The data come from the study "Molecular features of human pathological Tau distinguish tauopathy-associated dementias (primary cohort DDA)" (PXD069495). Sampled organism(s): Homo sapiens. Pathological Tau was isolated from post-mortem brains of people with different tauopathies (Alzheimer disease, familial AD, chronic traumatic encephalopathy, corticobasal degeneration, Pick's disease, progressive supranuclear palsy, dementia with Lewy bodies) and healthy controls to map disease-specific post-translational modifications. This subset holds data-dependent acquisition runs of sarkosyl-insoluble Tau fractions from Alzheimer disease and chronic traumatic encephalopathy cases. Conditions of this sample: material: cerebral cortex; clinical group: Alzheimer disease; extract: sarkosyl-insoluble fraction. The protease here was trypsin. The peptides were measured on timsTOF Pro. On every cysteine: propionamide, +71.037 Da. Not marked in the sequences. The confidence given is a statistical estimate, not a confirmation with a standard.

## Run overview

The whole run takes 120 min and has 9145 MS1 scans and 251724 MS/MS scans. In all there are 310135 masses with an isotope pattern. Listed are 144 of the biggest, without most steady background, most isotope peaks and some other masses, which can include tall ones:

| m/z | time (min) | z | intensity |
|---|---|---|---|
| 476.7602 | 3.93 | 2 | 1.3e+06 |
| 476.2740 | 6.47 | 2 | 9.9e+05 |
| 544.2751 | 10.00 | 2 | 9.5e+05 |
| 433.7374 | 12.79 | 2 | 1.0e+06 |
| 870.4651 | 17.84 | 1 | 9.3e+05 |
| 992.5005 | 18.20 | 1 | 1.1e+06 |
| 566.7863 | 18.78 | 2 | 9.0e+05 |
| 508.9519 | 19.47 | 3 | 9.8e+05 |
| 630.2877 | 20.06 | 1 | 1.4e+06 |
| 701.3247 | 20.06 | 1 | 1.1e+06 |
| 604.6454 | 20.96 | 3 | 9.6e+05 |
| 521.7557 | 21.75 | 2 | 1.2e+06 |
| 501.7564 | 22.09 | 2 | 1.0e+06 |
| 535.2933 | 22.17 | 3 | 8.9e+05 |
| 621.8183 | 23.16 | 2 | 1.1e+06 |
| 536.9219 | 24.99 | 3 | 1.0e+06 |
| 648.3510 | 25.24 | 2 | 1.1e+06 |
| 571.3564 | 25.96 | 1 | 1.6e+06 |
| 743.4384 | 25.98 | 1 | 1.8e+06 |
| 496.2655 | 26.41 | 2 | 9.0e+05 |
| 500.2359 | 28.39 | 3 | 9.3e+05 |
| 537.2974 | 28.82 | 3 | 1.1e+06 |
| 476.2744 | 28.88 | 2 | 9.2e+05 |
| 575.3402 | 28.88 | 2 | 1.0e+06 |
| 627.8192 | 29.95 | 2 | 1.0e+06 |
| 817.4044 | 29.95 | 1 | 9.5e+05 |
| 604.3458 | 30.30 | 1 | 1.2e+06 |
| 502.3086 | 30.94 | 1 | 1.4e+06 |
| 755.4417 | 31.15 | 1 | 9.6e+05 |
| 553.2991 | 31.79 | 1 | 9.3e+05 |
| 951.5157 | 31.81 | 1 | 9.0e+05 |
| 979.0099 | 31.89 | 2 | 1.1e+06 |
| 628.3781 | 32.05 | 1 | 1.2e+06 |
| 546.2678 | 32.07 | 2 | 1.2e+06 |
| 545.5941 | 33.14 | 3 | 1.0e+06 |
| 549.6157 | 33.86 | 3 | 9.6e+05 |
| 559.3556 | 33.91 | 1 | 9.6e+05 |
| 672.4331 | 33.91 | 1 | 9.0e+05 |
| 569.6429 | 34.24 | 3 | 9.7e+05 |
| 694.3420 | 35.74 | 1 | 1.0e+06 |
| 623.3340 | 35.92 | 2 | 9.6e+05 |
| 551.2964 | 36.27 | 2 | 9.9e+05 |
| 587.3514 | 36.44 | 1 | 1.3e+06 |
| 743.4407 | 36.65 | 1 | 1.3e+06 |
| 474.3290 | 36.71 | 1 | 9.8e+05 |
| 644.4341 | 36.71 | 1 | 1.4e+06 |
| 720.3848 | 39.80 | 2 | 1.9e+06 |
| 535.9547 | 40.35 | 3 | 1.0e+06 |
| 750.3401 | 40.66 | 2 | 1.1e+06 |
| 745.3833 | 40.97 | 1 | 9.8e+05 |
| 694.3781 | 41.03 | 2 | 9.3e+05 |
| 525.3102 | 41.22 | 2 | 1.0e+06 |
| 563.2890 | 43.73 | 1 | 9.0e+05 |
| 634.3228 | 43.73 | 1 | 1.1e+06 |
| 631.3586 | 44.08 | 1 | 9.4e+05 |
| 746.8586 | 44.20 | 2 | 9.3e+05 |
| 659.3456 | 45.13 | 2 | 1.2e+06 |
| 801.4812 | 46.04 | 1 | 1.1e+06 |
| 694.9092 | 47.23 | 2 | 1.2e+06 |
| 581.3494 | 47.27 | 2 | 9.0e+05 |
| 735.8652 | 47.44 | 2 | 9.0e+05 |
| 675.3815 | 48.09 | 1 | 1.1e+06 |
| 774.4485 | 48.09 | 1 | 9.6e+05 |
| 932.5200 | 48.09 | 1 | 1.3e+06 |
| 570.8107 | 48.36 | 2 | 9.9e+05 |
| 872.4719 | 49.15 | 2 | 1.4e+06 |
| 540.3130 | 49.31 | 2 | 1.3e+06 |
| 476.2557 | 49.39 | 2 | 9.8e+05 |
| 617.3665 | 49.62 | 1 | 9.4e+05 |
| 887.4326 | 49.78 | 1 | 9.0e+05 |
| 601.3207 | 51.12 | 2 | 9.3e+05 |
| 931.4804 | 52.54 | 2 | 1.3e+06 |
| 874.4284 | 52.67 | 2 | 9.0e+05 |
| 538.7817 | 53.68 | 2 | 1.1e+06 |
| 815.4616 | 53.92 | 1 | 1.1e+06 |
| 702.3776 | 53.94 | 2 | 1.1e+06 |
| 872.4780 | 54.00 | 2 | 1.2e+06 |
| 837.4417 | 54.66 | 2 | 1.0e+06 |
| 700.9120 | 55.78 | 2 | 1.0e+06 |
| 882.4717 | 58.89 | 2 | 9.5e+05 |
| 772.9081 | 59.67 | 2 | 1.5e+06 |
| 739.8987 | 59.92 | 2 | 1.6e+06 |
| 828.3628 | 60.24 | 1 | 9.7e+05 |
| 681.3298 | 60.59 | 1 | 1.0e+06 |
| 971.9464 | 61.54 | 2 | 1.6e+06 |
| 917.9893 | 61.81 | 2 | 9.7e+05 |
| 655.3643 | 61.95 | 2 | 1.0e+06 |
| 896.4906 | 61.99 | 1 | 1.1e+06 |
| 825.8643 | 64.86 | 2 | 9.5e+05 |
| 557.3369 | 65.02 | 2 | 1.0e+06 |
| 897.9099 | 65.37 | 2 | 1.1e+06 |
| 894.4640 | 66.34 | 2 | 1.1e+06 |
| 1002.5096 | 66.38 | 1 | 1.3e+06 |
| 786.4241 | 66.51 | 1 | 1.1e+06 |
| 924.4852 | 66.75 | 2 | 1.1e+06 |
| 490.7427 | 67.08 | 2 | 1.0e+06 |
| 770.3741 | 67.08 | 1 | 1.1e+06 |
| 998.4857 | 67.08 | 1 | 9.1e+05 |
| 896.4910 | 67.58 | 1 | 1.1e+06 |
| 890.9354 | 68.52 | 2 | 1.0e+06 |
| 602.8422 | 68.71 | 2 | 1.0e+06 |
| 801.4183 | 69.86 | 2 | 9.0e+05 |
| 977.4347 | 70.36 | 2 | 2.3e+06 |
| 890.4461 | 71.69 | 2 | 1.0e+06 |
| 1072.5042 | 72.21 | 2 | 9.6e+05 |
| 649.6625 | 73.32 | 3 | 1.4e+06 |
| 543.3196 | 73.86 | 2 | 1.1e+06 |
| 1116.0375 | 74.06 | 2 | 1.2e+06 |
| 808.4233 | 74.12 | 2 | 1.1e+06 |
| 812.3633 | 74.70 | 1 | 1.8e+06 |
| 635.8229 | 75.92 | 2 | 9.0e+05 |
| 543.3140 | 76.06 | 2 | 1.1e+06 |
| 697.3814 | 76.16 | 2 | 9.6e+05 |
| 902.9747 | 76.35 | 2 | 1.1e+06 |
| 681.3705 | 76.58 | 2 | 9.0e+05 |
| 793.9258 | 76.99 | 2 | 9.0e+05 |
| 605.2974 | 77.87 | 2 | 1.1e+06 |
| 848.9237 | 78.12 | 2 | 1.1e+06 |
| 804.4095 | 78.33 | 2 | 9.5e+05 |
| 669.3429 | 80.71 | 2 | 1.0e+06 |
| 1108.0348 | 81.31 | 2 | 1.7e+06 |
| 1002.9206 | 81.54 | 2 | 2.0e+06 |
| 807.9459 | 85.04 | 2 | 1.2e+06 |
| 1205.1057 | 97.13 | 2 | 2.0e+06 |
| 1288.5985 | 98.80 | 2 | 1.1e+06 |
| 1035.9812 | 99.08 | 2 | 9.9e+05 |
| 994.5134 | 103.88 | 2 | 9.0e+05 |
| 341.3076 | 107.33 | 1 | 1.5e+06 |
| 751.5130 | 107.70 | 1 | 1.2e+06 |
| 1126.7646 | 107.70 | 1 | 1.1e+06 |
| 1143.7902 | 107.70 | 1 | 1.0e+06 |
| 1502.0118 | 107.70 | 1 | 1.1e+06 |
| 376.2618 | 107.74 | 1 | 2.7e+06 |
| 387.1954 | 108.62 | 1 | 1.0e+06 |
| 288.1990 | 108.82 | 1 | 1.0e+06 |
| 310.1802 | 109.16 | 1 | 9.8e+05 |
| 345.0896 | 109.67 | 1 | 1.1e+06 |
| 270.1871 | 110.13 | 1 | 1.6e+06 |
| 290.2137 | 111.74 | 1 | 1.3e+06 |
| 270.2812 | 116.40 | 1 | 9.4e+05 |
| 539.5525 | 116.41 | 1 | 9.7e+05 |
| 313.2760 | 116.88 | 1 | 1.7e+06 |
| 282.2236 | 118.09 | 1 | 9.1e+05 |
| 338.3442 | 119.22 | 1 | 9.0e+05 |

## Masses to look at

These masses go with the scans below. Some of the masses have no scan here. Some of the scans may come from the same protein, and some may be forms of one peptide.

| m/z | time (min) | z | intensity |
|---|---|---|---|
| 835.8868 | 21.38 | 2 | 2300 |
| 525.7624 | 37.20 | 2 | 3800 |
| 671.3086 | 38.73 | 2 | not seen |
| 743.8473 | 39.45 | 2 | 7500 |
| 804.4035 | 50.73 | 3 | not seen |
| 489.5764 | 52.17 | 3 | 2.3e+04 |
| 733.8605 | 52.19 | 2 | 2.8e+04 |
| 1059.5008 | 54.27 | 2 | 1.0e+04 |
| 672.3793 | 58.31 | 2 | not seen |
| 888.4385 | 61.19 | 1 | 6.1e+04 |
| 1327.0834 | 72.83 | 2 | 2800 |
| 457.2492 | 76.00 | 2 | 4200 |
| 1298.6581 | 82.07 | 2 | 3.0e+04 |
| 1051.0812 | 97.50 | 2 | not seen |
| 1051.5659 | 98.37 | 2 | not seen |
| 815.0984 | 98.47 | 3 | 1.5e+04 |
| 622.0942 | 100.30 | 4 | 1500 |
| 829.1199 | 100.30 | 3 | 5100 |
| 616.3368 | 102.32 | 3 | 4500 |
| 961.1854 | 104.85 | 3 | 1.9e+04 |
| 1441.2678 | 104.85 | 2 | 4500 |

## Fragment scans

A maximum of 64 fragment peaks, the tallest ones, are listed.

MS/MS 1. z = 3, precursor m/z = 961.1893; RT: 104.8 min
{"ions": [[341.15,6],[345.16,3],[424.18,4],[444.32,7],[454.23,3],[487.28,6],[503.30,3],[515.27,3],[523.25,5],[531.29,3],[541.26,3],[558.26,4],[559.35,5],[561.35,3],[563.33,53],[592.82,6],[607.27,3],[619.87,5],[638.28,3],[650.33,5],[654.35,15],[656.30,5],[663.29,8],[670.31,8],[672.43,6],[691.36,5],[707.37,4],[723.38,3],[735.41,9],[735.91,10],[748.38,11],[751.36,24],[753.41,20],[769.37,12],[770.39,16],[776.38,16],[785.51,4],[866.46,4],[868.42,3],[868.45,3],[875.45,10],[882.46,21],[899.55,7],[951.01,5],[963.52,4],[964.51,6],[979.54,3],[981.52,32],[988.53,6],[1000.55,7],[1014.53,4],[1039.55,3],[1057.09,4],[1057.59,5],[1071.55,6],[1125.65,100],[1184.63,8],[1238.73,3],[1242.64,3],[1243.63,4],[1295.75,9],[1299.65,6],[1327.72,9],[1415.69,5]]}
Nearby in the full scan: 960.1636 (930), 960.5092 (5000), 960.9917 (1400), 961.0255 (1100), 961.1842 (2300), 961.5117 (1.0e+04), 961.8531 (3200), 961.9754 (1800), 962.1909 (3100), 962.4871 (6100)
Matched peaks: 345.16 internal-GLC | 444.32 y4 | 454.23 internal-IPEN | 541.26 internal-PDGATV | 559.35 y5 | 563.33 y10²⁺ | 619.87 y11²⁺ | 670.31 b7 | 672.43 y6 | 735.41 y13²⁺ | 735.91 y13²⁺+i | 751.36 b8-H2O | 769.37 b8 | 785.51 y7 | 882.46 b9 | 899.55 y8 | 951.01 y18²⁺ | 963.52 b10-H2O | 981.52 b10 | 1000.55 y19²⁺ | 1057.09 y20²⁺ | 1057.59 y20²⁺+i | 1125.65 y10 | 1238.73 y11 | 1242.64 b13 | 1295.75 y12 | 1299.65 b14
Suggested sequence: DIPDGATVLVGGFGLCGIPENLIDALLK (confident, 99%)

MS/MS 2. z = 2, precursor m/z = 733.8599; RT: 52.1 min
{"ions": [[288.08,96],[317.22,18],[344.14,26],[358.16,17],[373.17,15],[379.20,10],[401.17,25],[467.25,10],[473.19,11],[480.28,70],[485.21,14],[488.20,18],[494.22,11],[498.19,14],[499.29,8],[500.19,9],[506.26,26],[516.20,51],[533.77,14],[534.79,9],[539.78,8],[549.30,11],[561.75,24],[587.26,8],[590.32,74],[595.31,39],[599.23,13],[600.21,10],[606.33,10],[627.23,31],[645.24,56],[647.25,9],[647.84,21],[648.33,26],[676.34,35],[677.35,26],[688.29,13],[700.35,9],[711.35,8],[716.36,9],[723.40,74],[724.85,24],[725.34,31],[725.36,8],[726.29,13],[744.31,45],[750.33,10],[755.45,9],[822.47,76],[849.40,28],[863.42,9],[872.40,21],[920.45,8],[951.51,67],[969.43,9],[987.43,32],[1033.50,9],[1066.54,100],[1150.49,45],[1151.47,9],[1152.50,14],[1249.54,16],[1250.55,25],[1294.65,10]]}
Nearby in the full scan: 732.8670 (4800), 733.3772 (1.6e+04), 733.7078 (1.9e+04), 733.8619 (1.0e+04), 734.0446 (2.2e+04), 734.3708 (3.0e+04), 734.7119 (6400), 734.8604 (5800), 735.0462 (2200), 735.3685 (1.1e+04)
Matched peaks: 288.08 b3 | 317.22 y3 | 344.14 internal-DLD | 358.16 internal-LDE | 373.17 a4 | 401.17 b4 | 467.25 y8-H2O²⁺ | 473.19 internal-DLDE | 480.28 y4 | 485.21 b9-H2O²⁺ | 494.22 b9²⁺ | 498.19 b5-H2O | 506.26 internal-VKDY | 516.20 b5 | 533.77 y9²⁺ | 590.32 y10²⁺ | 595.31 y5 | 627.23 b6-H2O | 645.24 b6 | 647.84 y11²⁺ | 676.34 y12²⁺ | 723.40 y6 | 724.85 prec-H2O²⁺ | 725.34 prec-NH3²⁺ | 726.29 b7-H2O | 744.31 b7 | 822.47 y7 | 872.40 b8 | 951.51 y8 | 969.43 b9-H2O | 987.43 b9 | 1066.54 y9 | 1150.49 b10 | 1249.54 b11 | 1294.65 y11
Suggested sequence: N(+0.98)GDLDEVKDYVAK (confident, 99%)

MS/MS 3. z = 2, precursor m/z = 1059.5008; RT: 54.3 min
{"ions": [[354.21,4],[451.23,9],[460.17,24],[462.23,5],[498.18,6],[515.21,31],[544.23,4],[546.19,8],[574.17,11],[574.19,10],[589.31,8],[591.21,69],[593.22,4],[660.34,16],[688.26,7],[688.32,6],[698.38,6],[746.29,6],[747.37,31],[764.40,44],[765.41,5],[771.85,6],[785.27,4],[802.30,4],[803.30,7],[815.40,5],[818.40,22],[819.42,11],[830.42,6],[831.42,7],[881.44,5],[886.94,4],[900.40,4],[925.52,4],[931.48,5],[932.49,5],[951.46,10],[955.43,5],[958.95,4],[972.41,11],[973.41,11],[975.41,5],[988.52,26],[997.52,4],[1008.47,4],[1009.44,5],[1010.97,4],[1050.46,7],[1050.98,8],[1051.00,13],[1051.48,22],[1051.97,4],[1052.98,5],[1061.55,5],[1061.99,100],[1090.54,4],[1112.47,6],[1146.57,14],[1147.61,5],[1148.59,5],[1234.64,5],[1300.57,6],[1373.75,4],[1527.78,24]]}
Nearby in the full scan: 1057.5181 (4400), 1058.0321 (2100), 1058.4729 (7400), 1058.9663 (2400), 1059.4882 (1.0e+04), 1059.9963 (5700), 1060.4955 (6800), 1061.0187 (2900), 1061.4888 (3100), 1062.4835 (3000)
Matched peaks: 460.17 b4 | 574.17 b5-NH3 | 589.31 y5 | 591.21 b5 | 660.34 y6 | 688.26 b6 | 747.37 y7 | 764.40 y17²⁺ | 785.27 b8-NH3 | 802.30 b8 | 818.40 y8 | 886.94 y19²⁺ | 931.48 y9 | 932.49 y9+i | 951.46 y20²⁺ | 972.41 b10 | 973.41 b10+i | 988.52 y10 | 1050.98 prec-NH3²⁺ | 1112.47 b12-H2O | 1146.57 y12 | 1300.57 b14 | 1527.78 y17
Suggested sequence: SEENMPGGGLSAGLASANSNVR (confident, 99%)

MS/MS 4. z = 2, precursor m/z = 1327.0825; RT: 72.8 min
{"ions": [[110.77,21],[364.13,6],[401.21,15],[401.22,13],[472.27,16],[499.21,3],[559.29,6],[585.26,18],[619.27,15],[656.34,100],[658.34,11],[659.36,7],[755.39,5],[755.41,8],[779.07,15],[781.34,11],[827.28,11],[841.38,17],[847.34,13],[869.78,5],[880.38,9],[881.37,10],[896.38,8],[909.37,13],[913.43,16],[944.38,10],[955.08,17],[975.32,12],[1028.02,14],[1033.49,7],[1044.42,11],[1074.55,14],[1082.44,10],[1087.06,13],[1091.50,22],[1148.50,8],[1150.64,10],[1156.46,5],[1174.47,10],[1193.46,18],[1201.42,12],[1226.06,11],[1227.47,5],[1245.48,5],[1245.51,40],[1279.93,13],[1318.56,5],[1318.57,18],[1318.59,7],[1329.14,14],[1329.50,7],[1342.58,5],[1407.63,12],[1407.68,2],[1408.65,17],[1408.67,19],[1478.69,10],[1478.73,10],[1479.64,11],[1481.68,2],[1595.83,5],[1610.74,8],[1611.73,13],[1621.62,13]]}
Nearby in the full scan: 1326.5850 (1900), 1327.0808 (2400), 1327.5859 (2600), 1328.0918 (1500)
Matched peaks: 401.22 y3 | 559.29 y5 | 656.34 y6 | 755.41 y7 | 880.38 b8 | 1033.49 y9 | 1156.46 b10-H2O | 1174.47 b10 | 1245.51 b11 | 1318.56 prec-NH3²⁺ | 1342.58 b12 | 1408.65 y12 | 1610.74 y14
Suggested sequence: YADIESSNYMAPYDN(+0.98)YVPSAPER (fairly confident, 85%)

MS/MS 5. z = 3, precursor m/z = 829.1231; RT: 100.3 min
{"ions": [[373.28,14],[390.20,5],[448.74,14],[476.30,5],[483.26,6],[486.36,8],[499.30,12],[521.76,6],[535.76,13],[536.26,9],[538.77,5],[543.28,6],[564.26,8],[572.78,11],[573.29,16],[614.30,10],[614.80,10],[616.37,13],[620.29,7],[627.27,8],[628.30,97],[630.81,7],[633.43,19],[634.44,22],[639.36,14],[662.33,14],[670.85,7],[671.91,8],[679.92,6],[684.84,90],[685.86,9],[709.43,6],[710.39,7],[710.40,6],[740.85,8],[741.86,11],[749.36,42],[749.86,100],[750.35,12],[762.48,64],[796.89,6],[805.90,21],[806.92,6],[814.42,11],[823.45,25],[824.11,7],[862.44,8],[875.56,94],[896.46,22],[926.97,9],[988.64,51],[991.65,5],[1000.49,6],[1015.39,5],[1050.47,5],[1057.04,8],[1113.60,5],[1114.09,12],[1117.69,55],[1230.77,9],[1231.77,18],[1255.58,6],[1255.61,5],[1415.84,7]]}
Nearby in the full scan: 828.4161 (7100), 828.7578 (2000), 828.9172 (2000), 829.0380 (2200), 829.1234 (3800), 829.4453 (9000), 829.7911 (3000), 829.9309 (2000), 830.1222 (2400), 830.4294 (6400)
Matched peaks: 373.28 y3 | 390.20 internal-LEF | 448.74 b8²⁺ | 476.30 b4 | 486.36 y4 | 535.76 b9²⁺ | 564.26 b10²⁺ | 628.30 b11²⁺ | 633.43 y5 | 639.36 b5 | 679.92 y11²⁺ | 684.84 b12²⁺ | 710.40 b6 | 740.85 b13-NH3²⁺ | 749.36 b13²⁺ | 762.48 y6 | 796.89 b14-H2O²⁺ | 805.90 b14²⁺ | 823.45 prec-NH3³⁺ | 862.44 b15²⁺ | 875.56 y7 | 896.46 b8 | 926.97 b16²⁺ | 988.64 y8 | 1000.49 b17²⁺ | 1057.04 b18²⁺ | 1113.60 b19²⁺ | 1117.69 y9 | 1230.77 y10 | 1255.58 b11 | 1415.84 y12
Suggested sequence: KPLHYAADCGQLEILEFLLLK (confident, 99%)

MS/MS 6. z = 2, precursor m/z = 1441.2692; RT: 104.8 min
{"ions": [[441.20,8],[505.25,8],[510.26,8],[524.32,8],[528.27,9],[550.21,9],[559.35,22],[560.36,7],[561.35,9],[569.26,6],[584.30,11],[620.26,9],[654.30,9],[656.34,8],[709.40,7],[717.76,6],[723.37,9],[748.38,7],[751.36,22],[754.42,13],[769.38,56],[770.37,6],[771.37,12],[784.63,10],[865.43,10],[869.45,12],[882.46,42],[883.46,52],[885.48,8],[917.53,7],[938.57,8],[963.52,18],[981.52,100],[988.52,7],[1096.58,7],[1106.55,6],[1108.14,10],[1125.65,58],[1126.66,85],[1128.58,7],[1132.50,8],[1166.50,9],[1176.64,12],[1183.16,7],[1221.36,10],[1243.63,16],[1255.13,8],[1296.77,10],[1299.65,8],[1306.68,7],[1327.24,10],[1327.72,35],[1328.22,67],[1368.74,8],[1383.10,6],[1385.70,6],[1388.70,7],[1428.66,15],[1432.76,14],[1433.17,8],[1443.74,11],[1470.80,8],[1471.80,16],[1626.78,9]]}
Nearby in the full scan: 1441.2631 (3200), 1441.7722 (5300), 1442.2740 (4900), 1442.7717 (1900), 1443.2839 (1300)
Same neutral mass as scan 1, in a different charge state and at about the same time. The peaks in common include scan 1's b8, b9, b10, b14, y5 and y10.
Matched peaks: 441.20 b4 | 559.35 y5 | 569.26 b6 | 751.36 b8-H2O | 769.38 b8 | 882.46 b9 | 885.48 y16-NH3²⁺ | 963.52 b10-H2O | 981.52 b10 | 1125.65 y10 | 1299.65 b14 | 1327.24 y26²⁺ | 1432.76 prec-NH3²⁺
Suggested sequence: DIPDGATVLVGGFGLCGIPENLIDALLK (fairly confident, 90%)

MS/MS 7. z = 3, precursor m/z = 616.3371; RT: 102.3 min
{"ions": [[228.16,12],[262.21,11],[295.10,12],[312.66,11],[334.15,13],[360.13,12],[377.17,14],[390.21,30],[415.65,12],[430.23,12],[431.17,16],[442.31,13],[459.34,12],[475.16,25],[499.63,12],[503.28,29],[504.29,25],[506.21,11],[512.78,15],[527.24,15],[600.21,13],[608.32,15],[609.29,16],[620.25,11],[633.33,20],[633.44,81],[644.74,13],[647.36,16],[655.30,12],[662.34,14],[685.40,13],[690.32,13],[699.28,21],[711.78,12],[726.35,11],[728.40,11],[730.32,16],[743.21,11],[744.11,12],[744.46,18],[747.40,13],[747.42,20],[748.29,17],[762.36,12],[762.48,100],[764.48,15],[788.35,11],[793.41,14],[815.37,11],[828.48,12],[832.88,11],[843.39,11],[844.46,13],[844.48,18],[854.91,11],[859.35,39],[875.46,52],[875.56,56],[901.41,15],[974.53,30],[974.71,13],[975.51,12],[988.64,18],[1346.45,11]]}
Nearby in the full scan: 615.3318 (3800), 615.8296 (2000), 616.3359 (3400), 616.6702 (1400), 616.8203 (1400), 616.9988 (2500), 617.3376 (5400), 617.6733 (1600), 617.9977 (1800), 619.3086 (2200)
Relative to scan 5, this peptide measures about 638.36 Da lighter. The peaks in common include that scan's y5, y6, y7 and y8.
Matched peaks: 360.13 internal-CGQ | 475.16 internal-DCGQ | 503.28 internal-ILEF | 600.21 b6-NH3 | 633.44 y5 | 730.32 b7 | 744.46 y6-H2O | 762.48 y6 | 844.46 y14-NH3²⁺ | 859.35 b8 | 875.56 y7 | 988.64 y8
Suggested sequence: AADCGQLEILEFLLLK (fairly confident, 90%)

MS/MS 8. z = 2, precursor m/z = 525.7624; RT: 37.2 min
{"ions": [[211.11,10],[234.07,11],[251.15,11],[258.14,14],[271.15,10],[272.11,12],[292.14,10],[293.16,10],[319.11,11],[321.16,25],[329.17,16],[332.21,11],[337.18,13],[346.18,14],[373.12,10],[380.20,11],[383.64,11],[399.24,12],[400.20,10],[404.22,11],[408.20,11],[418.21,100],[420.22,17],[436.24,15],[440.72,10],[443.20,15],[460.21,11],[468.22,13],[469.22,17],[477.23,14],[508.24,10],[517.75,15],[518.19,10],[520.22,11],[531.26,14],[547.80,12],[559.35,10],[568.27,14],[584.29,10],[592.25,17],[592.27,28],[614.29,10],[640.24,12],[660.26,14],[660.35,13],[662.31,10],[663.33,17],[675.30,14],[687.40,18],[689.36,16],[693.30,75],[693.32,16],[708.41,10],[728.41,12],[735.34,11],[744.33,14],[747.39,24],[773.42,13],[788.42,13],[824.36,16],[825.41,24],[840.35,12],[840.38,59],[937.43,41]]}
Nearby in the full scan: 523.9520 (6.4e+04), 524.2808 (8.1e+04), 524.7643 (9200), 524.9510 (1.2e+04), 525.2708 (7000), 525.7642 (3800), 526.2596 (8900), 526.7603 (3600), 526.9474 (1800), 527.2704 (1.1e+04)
Matched peaks: 321.16 y2 | 400.20 y3-H2O | 418.21 y3 | 460.21 y7-H2O²⁺ | 469.22 y7²⁺ | 520.22 internal-PFTC | 592.27 y4 | 675.30 y5-H2O | 693.30 y5 | 840.38 y6 | 937.43 y7
Suggested sequence: IPFTCPCK (fairly confident, 95%)

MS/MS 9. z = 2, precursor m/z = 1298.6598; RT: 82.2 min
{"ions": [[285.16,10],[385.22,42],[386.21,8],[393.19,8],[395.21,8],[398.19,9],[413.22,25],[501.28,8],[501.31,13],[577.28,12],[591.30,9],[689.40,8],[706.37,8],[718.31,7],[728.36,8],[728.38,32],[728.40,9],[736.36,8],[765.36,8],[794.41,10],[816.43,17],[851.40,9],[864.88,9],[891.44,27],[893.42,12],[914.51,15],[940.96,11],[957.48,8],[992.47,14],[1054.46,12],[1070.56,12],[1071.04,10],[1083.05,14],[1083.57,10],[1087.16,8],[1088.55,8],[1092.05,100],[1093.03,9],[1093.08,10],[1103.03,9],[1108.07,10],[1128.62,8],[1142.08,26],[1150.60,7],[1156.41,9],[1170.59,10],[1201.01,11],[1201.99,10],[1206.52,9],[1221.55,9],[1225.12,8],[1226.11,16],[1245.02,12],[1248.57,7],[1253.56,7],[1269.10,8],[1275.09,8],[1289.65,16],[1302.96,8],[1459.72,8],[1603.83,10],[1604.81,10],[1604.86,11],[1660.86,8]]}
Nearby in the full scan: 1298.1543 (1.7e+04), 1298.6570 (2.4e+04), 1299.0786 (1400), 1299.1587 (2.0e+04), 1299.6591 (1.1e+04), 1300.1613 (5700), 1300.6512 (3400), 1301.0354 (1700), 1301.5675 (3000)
Matched peaks: 285.16 internal-GAGV | 385.22 a6 | 395.21 b6-H2O | 413.22 b6 | 501.31 y5 | 728.38 b9 | 891.44 b10 | 914.51 y9 | 992.47 b11 | 1083.05 y21-H2O²⁺ | 1092.05 y21²⁺ | 1128.62 y11 | 1225.12 y25-H2O²⁺ | 1289.65 prec-NH3²⁺ | 1603.83 y16
Suggested sequence: AGGAGVPAFYTPTGYGTLVQEGGSPIK as its M+1 isotope (leaning, 75%)

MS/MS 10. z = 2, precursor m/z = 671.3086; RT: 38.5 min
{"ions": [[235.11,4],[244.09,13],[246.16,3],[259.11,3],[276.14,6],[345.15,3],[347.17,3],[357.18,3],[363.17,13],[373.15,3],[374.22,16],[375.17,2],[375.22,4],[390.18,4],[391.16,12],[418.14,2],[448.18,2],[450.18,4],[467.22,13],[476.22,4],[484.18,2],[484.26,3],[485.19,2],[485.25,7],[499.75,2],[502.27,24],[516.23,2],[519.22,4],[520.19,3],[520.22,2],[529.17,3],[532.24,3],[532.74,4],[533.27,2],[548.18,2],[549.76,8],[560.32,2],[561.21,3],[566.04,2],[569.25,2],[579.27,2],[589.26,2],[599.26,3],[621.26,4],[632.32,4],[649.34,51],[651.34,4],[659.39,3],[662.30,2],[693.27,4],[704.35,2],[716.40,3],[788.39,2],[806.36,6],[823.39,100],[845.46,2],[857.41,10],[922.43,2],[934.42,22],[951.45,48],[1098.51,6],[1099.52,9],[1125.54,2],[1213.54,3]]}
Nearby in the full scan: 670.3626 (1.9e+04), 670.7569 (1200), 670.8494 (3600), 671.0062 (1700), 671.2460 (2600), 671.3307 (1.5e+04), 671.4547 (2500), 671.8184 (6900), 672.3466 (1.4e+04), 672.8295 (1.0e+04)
Matched peaks: 244.09 b3 | 246.16 y2 | 276.14 internal-FQ | 357.18 y3-NH3 | 363.17 a4 | 373.15 b4-H2O | 374.22 y3 | 391.16 b4 | 450.18 internal-FQC | 476.22 y7²⁺ | 485.25 y4-NH3 | 502.27 y4 | 519.22 b5 | 549.76 y8²⁺ | 632.32 y5-NH3 | 649.34 y5 | 662.30 prec-H2O²⁺ | 693.27 b6 | 806.36 y6-NH3 | 823.39 y6 | 934.42 y7-NH3 | 951.45 y7 | 1098.51 y8 | 1213.54 y9
Suggested sequence: GADFQCFQQAR (confident, 99%)

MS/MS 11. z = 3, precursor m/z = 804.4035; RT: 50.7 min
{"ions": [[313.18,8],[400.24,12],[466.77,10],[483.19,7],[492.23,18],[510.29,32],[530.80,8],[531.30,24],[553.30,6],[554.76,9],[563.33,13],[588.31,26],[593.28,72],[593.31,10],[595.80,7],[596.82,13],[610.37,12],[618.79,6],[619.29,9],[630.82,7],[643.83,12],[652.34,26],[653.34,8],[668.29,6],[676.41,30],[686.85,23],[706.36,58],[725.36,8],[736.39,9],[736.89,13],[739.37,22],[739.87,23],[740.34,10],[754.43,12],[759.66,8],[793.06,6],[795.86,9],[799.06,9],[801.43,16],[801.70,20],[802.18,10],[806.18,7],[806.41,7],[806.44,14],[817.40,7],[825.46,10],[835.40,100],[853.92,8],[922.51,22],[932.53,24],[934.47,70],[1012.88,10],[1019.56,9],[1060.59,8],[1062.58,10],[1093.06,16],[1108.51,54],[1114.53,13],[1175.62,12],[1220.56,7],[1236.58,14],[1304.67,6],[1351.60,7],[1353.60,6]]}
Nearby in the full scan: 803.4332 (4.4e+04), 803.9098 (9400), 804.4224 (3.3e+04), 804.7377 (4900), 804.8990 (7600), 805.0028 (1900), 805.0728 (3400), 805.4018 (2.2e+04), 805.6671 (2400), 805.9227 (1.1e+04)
Matched peaks: 313.18 b3 | 466.77 b8²⁺ | 492.23 y4 | 530.80 b9²⁺ | 554.76 y9²⁺ | 563.33 b5 | 588.31 b10²⁺ | 593.28 y5 | 618.79 y10²⁺ | 619.29 y10²⁺+i | 643.83 b11-NH3²⁺ | 652.34 b11²⁺ | 676.41 b6 | 706.36 y6 | 739.37 b12²⁺ | 739.87 b12²⁺+i | 740.34 y12²⁺ | 795.86 y13-NH3²⁺ | 817.40 y7-H2O | 835.40 y7 | 932.53 b8 | 934.47 y8 | 1060.59 b9 | 1108.51 y9 | 1175.62 b10 | 1236.58 y10 | 1351.60 y11
Suggested sequence: LAQIHIQQQDQCVEITEESK (confident, 99%)

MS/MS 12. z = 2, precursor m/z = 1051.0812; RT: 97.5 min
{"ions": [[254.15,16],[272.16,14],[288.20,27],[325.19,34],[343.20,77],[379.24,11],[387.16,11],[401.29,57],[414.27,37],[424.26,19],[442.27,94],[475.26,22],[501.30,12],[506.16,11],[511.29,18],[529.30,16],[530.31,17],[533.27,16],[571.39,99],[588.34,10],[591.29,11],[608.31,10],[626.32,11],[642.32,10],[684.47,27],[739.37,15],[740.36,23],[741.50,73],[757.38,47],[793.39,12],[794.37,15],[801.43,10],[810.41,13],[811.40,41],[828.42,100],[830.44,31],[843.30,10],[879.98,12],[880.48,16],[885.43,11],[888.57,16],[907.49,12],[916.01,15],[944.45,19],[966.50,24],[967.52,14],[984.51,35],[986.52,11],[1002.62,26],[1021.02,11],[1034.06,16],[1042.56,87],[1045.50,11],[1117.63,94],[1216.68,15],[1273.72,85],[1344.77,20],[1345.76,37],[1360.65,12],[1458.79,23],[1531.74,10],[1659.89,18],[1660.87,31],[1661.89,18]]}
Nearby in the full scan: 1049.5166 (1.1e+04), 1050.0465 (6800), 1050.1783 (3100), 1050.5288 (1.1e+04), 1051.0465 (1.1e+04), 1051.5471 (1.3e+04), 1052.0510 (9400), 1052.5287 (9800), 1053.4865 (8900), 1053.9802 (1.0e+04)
Matched peaks: 254.15 b3-H2O | 272.16 b3 | 288.20 y2 | 325.19 b4-H2O | 343.20 b4 | 387.16 internal-SNNA | 401.29 y3 | 414.27 a5 | 424.26 b5-H2O | 442.27 b5 | 501.30 a6 | 511.29 b6-H2O | 529.30 b6 | 571.39 y5 | 626.32 b7-NH3 | 684.47 y6 | 739.37 b8-H2O | 740.36 b8-NH3 | 741.50 y7 | 757.38 b8 | 810.41 b9-H2O | 811.40 b9-NH3 | 828.42 b9 | 830.44 y16²⁺ | 879.98 y17²⁺ | 880.48 y17²⁺+i | 885.43 b10 | 888.57 y8 | 966.50 b11-H2O | 984.51 b11 | 1002.62 y9 | 1042.56 prec-NH3²⁺ | 1117.63 y10 | 1273.72 y12 | 1344.77 y13 | 1360.65 b14 | 1458.79 y14 | 1659.89 y16
Suggested sequence: GLTAVSNNAGVDNFGLGLLLR (confident, 99%)

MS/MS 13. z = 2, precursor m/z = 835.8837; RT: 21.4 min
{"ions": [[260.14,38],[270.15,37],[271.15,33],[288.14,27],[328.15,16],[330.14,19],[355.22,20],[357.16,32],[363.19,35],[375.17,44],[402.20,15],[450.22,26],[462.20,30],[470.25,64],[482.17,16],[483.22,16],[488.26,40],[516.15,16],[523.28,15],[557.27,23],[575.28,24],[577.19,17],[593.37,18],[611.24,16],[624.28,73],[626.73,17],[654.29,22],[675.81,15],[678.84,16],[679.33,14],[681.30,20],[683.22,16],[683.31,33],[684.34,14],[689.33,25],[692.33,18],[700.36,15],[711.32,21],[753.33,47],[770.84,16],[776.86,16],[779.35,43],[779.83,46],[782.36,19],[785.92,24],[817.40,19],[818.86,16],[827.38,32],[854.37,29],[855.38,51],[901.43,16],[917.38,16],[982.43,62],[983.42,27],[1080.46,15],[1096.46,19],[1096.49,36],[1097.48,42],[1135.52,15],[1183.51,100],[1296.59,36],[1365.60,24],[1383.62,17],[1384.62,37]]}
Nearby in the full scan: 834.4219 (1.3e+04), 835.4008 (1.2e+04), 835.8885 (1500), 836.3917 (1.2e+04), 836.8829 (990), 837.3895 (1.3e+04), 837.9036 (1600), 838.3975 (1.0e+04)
Matched peaks: 260.14 a2 | 288.14 b2 | 357.16 b3-H2O | 363.19 y3 | 375.17 b3 | 450.22 y4 | 462.20 internal-CSLS | 470.25 b4-H2O | 488.26 b4 | 557.27 b5-H2O | 575.28 b5 | 624.28 y6 | 683.31 y13-H2O²⁺ | 689.33 b6 | 692.33 y13²⁺ | 753.33 y7 | 770.84 y14-NH3²⁺ | 779.35 y14²⁺ | 817.40 b7 | 827.38 prec-NH3²⁺ | 854.37 y8 | 982.43 y9 | 1096.49 y10 | 1183.51 y11 | 1296.59 y12 | 1365.60 y13-H2O | 1383.62 y13
Suggested sequence: LCSLSNQTESSSSEK (confident, 99%)

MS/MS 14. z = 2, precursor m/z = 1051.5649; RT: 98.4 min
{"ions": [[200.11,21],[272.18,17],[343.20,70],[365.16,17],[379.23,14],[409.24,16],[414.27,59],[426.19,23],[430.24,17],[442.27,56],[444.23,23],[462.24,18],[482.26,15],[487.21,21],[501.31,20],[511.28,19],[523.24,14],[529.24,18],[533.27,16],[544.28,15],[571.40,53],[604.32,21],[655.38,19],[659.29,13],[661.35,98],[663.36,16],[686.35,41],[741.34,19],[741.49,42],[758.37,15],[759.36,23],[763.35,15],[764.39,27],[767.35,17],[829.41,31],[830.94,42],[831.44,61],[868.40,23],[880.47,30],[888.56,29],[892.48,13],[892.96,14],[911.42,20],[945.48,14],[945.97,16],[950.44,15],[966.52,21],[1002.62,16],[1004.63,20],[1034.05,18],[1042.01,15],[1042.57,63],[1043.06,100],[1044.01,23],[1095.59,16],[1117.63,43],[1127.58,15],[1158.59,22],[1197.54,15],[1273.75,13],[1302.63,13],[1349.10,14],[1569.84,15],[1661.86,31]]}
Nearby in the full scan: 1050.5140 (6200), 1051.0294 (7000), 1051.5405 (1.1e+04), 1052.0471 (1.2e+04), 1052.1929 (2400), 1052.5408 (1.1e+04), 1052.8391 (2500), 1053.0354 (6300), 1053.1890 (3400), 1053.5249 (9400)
Matched peaks: 343.20 b4 | 414.27 a5 | 442.27 b5 | 511.28 b6-H2O | 571.40 y5 | 741.34 b8-NH3 | 741.49 y7 | 758.37 b8 | 829.41 b9 | 830.94 y16²⁺ | 831.44 y16²⁺+i | 868.40 b10-H2O | 880.47 y17²⁺ | 888.56 y8 | 966.52 y19²⁺ | 1002.62 y9 | 1042.57 prec-H2O²⁺ | 1043.06 prec-NH3²⁺ | 1117.63 y10 | 1197.54 b13-NH3 | 1273.75 y12
Suggested sequence: GLTAVSN(+0.98)NAGVDNFGLGLLLR (tentative, 50%); or GLTAVSNN(+0.98)AGVDNFGLGLLLR (tentative, 50%)

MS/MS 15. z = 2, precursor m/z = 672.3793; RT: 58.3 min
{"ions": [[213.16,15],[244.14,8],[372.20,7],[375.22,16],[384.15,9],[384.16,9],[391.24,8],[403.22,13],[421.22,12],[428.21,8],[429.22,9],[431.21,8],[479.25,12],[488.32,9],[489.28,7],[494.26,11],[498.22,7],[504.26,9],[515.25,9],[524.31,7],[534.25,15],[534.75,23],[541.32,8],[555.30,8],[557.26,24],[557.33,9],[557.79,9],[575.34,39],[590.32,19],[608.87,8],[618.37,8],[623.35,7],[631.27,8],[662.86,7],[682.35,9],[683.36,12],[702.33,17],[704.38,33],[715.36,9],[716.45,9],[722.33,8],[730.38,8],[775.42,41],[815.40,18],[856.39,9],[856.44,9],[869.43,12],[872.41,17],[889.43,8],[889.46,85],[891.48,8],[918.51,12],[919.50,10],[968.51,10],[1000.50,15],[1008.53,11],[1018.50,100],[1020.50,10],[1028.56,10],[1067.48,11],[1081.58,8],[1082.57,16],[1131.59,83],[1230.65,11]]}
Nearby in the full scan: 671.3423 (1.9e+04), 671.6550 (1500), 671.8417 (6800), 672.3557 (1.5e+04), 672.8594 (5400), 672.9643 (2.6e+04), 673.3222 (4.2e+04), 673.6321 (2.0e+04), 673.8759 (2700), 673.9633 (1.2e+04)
Matched peaks: 375.22 y3 | 428.21 internal-IENA | 557.33 y5-H2O | 557.79 y10-NH3²⁺ | 575.34 y5 | 704.38 y6 | 775.42 y7 | 856.44 b8 | 889.46 y8 | 1000.50 y9-H2O | 1018.50 y9 | 1131.59 y10 | 1230.65 y11
Suggested sequence: IVIENAESIDLK (confident, 99%)

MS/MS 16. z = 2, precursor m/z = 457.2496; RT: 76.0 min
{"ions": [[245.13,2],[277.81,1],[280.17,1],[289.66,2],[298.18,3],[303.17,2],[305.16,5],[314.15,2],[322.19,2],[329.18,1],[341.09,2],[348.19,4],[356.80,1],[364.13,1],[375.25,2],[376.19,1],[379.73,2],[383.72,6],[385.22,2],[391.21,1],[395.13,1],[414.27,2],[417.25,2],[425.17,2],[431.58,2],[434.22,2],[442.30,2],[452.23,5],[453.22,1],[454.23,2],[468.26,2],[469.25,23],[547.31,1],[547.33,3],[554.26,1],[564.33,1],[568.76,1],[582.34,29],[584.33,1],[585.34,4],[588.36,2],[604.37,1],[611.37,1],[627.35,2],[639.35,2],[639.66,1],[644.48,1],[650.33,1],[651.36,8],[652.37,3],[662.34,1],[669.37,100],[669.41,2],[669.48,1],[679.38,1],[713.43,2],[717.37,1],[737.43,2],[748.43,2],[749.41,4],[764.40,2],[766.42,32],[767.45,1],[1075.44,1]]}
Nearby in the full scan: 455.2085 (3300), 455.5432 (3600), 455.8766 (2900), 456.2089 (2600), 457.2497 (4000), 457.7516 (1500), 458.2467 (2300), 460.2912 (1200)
Matched peaks: 245.13 b2 | 280.17 internal-PSL-H2O | 298.18 internal-PSL | 305.16 y2-NH3 | 314.15 b3-H2O | 322.19 y2 | 348.19 internal-SLF | 383.72 y6²⁺ | 452.23 y3-NH3 | 469.25 y3 | 564.33 y4-H2O | 582.34 y4 | 651.36 y5-H2O | 669.37 y5 | 749.41 y6-NH3 | 766.42 y6
Suggested sequence: FPSLFFR (confident, 99%)

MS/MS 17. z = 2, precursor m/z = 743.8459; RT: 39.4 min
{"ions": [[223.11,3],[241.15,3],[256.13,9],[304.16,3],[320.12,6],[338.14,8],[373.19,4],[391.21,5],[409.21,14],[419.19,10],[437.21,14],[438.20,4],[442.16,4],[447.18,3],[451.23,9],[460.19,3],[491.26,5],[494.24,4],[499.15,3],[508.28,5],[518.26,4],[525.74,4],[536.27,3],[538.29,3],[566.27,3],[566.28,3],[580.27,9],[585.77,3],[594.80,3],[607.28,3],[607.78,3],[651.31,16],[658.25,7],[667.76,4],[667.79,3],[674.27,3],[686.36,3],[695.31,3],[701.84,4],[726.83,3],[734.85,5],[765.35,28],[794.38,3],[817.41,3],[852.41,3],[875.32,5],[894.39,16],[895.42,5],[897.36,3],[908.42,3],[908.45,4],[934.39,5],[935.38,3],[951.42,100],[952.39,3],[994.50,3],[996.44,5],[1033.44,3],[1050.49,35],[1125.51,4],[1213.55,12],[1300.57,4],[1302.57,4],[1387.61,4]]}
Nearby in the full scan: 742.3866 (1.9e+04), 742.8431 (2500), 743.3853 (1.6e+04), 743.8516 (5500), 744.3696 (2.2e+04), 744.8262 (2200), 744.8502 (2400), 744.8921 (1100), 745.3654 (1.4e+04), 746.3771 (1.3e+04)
Matched peaks: 256.13 b3-H2O | 304.16 y2 | 320.12 internal-SSY-H2O | 338.14 internal-SSY | 409.21 a4 | 419.19 b4-H2O | 437.21 b4 | 451.23 y3 | 508.28 a5 | 518.26 b5-H2O | 525.74 y9²⁺ | 536.27 b5 | 580.27 y4 | 607.28 y10²⁺ | 651.31 y5 | 734.85 prec-H2O²⁺ | 765.35 y6 | 894.39 y7 | 934.39 y8-NH3 | 951.42 y8 | 1033.44 y9-NH3 | 1050.49 y9 | 1213.55 y10 | 1300.57 y11 | 1387.61 y12
Suggested sequence: VSSYVGENAEFER (confident, 99%)

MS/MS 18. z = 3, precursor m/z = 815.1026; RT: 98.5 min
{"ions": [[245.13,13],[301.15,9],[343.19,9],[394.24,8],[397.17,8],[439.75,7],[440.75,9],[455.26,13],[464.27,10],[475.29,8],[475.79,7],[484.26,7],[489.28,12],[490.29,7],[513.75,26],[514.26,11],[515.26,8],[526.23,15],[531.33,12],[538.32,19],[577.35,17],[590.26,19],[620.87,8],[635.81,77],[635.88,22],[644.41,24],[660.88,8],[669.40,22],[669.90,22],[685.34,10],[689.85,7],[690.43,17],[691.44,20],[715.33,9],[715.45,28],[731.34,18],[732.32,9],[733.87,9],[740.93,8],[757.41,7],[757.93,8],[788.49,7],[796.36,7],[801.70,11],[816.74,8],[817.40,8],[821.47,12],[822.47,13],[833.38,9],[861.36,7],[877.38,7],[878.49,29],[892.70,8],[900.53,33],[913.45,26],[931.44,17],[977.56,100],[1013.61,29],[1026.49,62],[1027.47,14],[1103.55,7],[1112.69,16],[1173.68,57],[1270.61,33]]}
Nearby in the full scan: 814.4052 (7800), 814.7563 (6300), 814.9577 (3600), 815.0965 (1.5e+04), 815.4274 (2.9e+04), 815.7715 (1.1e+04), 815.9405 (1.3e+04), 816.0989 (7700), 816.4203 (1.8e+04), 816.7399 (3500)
Matched peaks: 245.13 internal-LM | 439.75 b9²⁺ | 455.26 internal-PFPI | 464.27 b5 | 489.28 b10²⁺ | 513.75 y9²⁺ | 577.35 b6 | 590.26 y5 | 635.81 y11²⁺ | 635.88 b13²⁺ | 685.34 y12²⁺ | 690.43 b7 | 733.87 y13²⁺ | 757.93 b15²⁺ | 821.47 b8 | 822.47 b8+i | 878.49 b9 | 977.56 b10 | 1026.49 y9 | 1173.68 b12 | 1270.61 y11
Suggested sequence: AVVHGILMGVPVPFPIPEPDGCK (confident, 99%)

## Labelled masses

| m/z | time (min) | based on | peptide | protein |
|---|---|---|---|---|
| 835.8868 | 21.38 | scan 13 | LCSLSNQTESSSSEK | HECTD4 |
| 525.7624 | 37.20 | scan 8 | IPFTCPCK | HECTD4 |
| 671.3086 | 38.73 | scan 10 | GADFQCFQQAR | COL18A1 |
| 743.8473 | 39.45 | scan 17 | VSSYVGENAEFER | OXCT1 |
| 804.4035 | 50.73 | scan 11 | LAQIHIQQQDQCVEITEESK | DCTN3 |
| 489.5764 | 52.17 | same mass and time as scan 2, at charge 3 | N(+0.98)GDLDEVKDYVAK | MTPN |
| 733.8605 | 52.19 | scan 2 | N(+0.98)GDLDEVKDYVAK | MTPN |
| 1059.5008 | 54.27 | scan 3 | SEENMPGGGLSAGLASANSNVR | RALGAPA1 |
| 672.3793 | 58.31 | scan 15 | IVIENAESIDLK | RALGAPA1 |
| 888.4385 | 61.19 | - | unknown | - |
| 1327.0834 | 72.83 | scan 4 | YADIESSNYMAPYDN(+0.98)YVPSAPER | PDGFRB |
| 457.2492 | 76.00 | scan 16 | FPSLFFR | COL18A1 |
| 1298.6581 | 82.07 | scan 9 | AGGAGVPAFYTPTGYGTLVQEGGSPIK as its M+1 isotope (uncertain) | OXCT1, if the peptide is right |
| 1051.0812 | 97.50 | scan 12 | GLTAVSNNAGVDNFGLGLLLR | OXCT1 |
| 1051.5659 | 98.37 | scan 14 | GLTAVSN(+0.98)NAGVDNFGLGLLLR (site uncertain) | OXCT1 |
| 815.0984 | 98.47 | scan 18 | AVVHGILMGVPVPFPIPEPDGCK | NPC2 |
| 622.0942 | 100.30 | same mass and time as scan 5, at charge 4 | KPLHYAADCGQLEILEFLLLK | MTPN |
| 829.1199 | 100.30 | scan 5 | KPLHYAADCGQLEILEFLLLK | MTPN |
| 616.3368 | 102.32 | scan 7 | AADCGQLEILEFLLLK | MTPN |
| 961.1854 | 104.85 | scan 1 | DIPDGATVLVGGFGLCGIPENLIDALLK | OXCT1 |
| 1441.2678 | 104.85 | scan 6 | DIPDGATVLVGGFGLCGIPENLIDALLK | OXCT1 |

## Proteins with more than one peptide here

- Scans 1, 6, 12, 14 and 17: 3 peptides of Succinyl-CoA:3-ketoacid coenzyme A transferase 1, mitochondrial (OXCT1, P55809). These scans cover residues 52-79, 84-104 and 112-124 of its 520 residues. Scan 9 may belong here too.
- Scans 2, 5 and 7: 3 peptides of Myotrophin (MTPN, P58546). These scans cover residues 12-24 and 37-57 of its 118 residues.
- Scans 3 and 15: 2 peptides of Ral GTPase-activating protein subunit alpha-1 (RALGAPA1, Q6GYQ0). These scans cover residues 33-44 and 1575-1596 of its 2036 residues.
- Scans 8 and 13: 2 peptides of Probable E3 ubiquitin-protein ligase HECTD4 (HECTD4, Q9Y4D8). These scans cover residues 1298-1312 and 3921-3928 of its 3996 residues.
- Scans 10 and 16: 2 peptides of Collagen alpha-1(XVIII) chain (COL18A1, P39060). These scans cover residues 499-505 and 1599-1609 of its 1754 residues.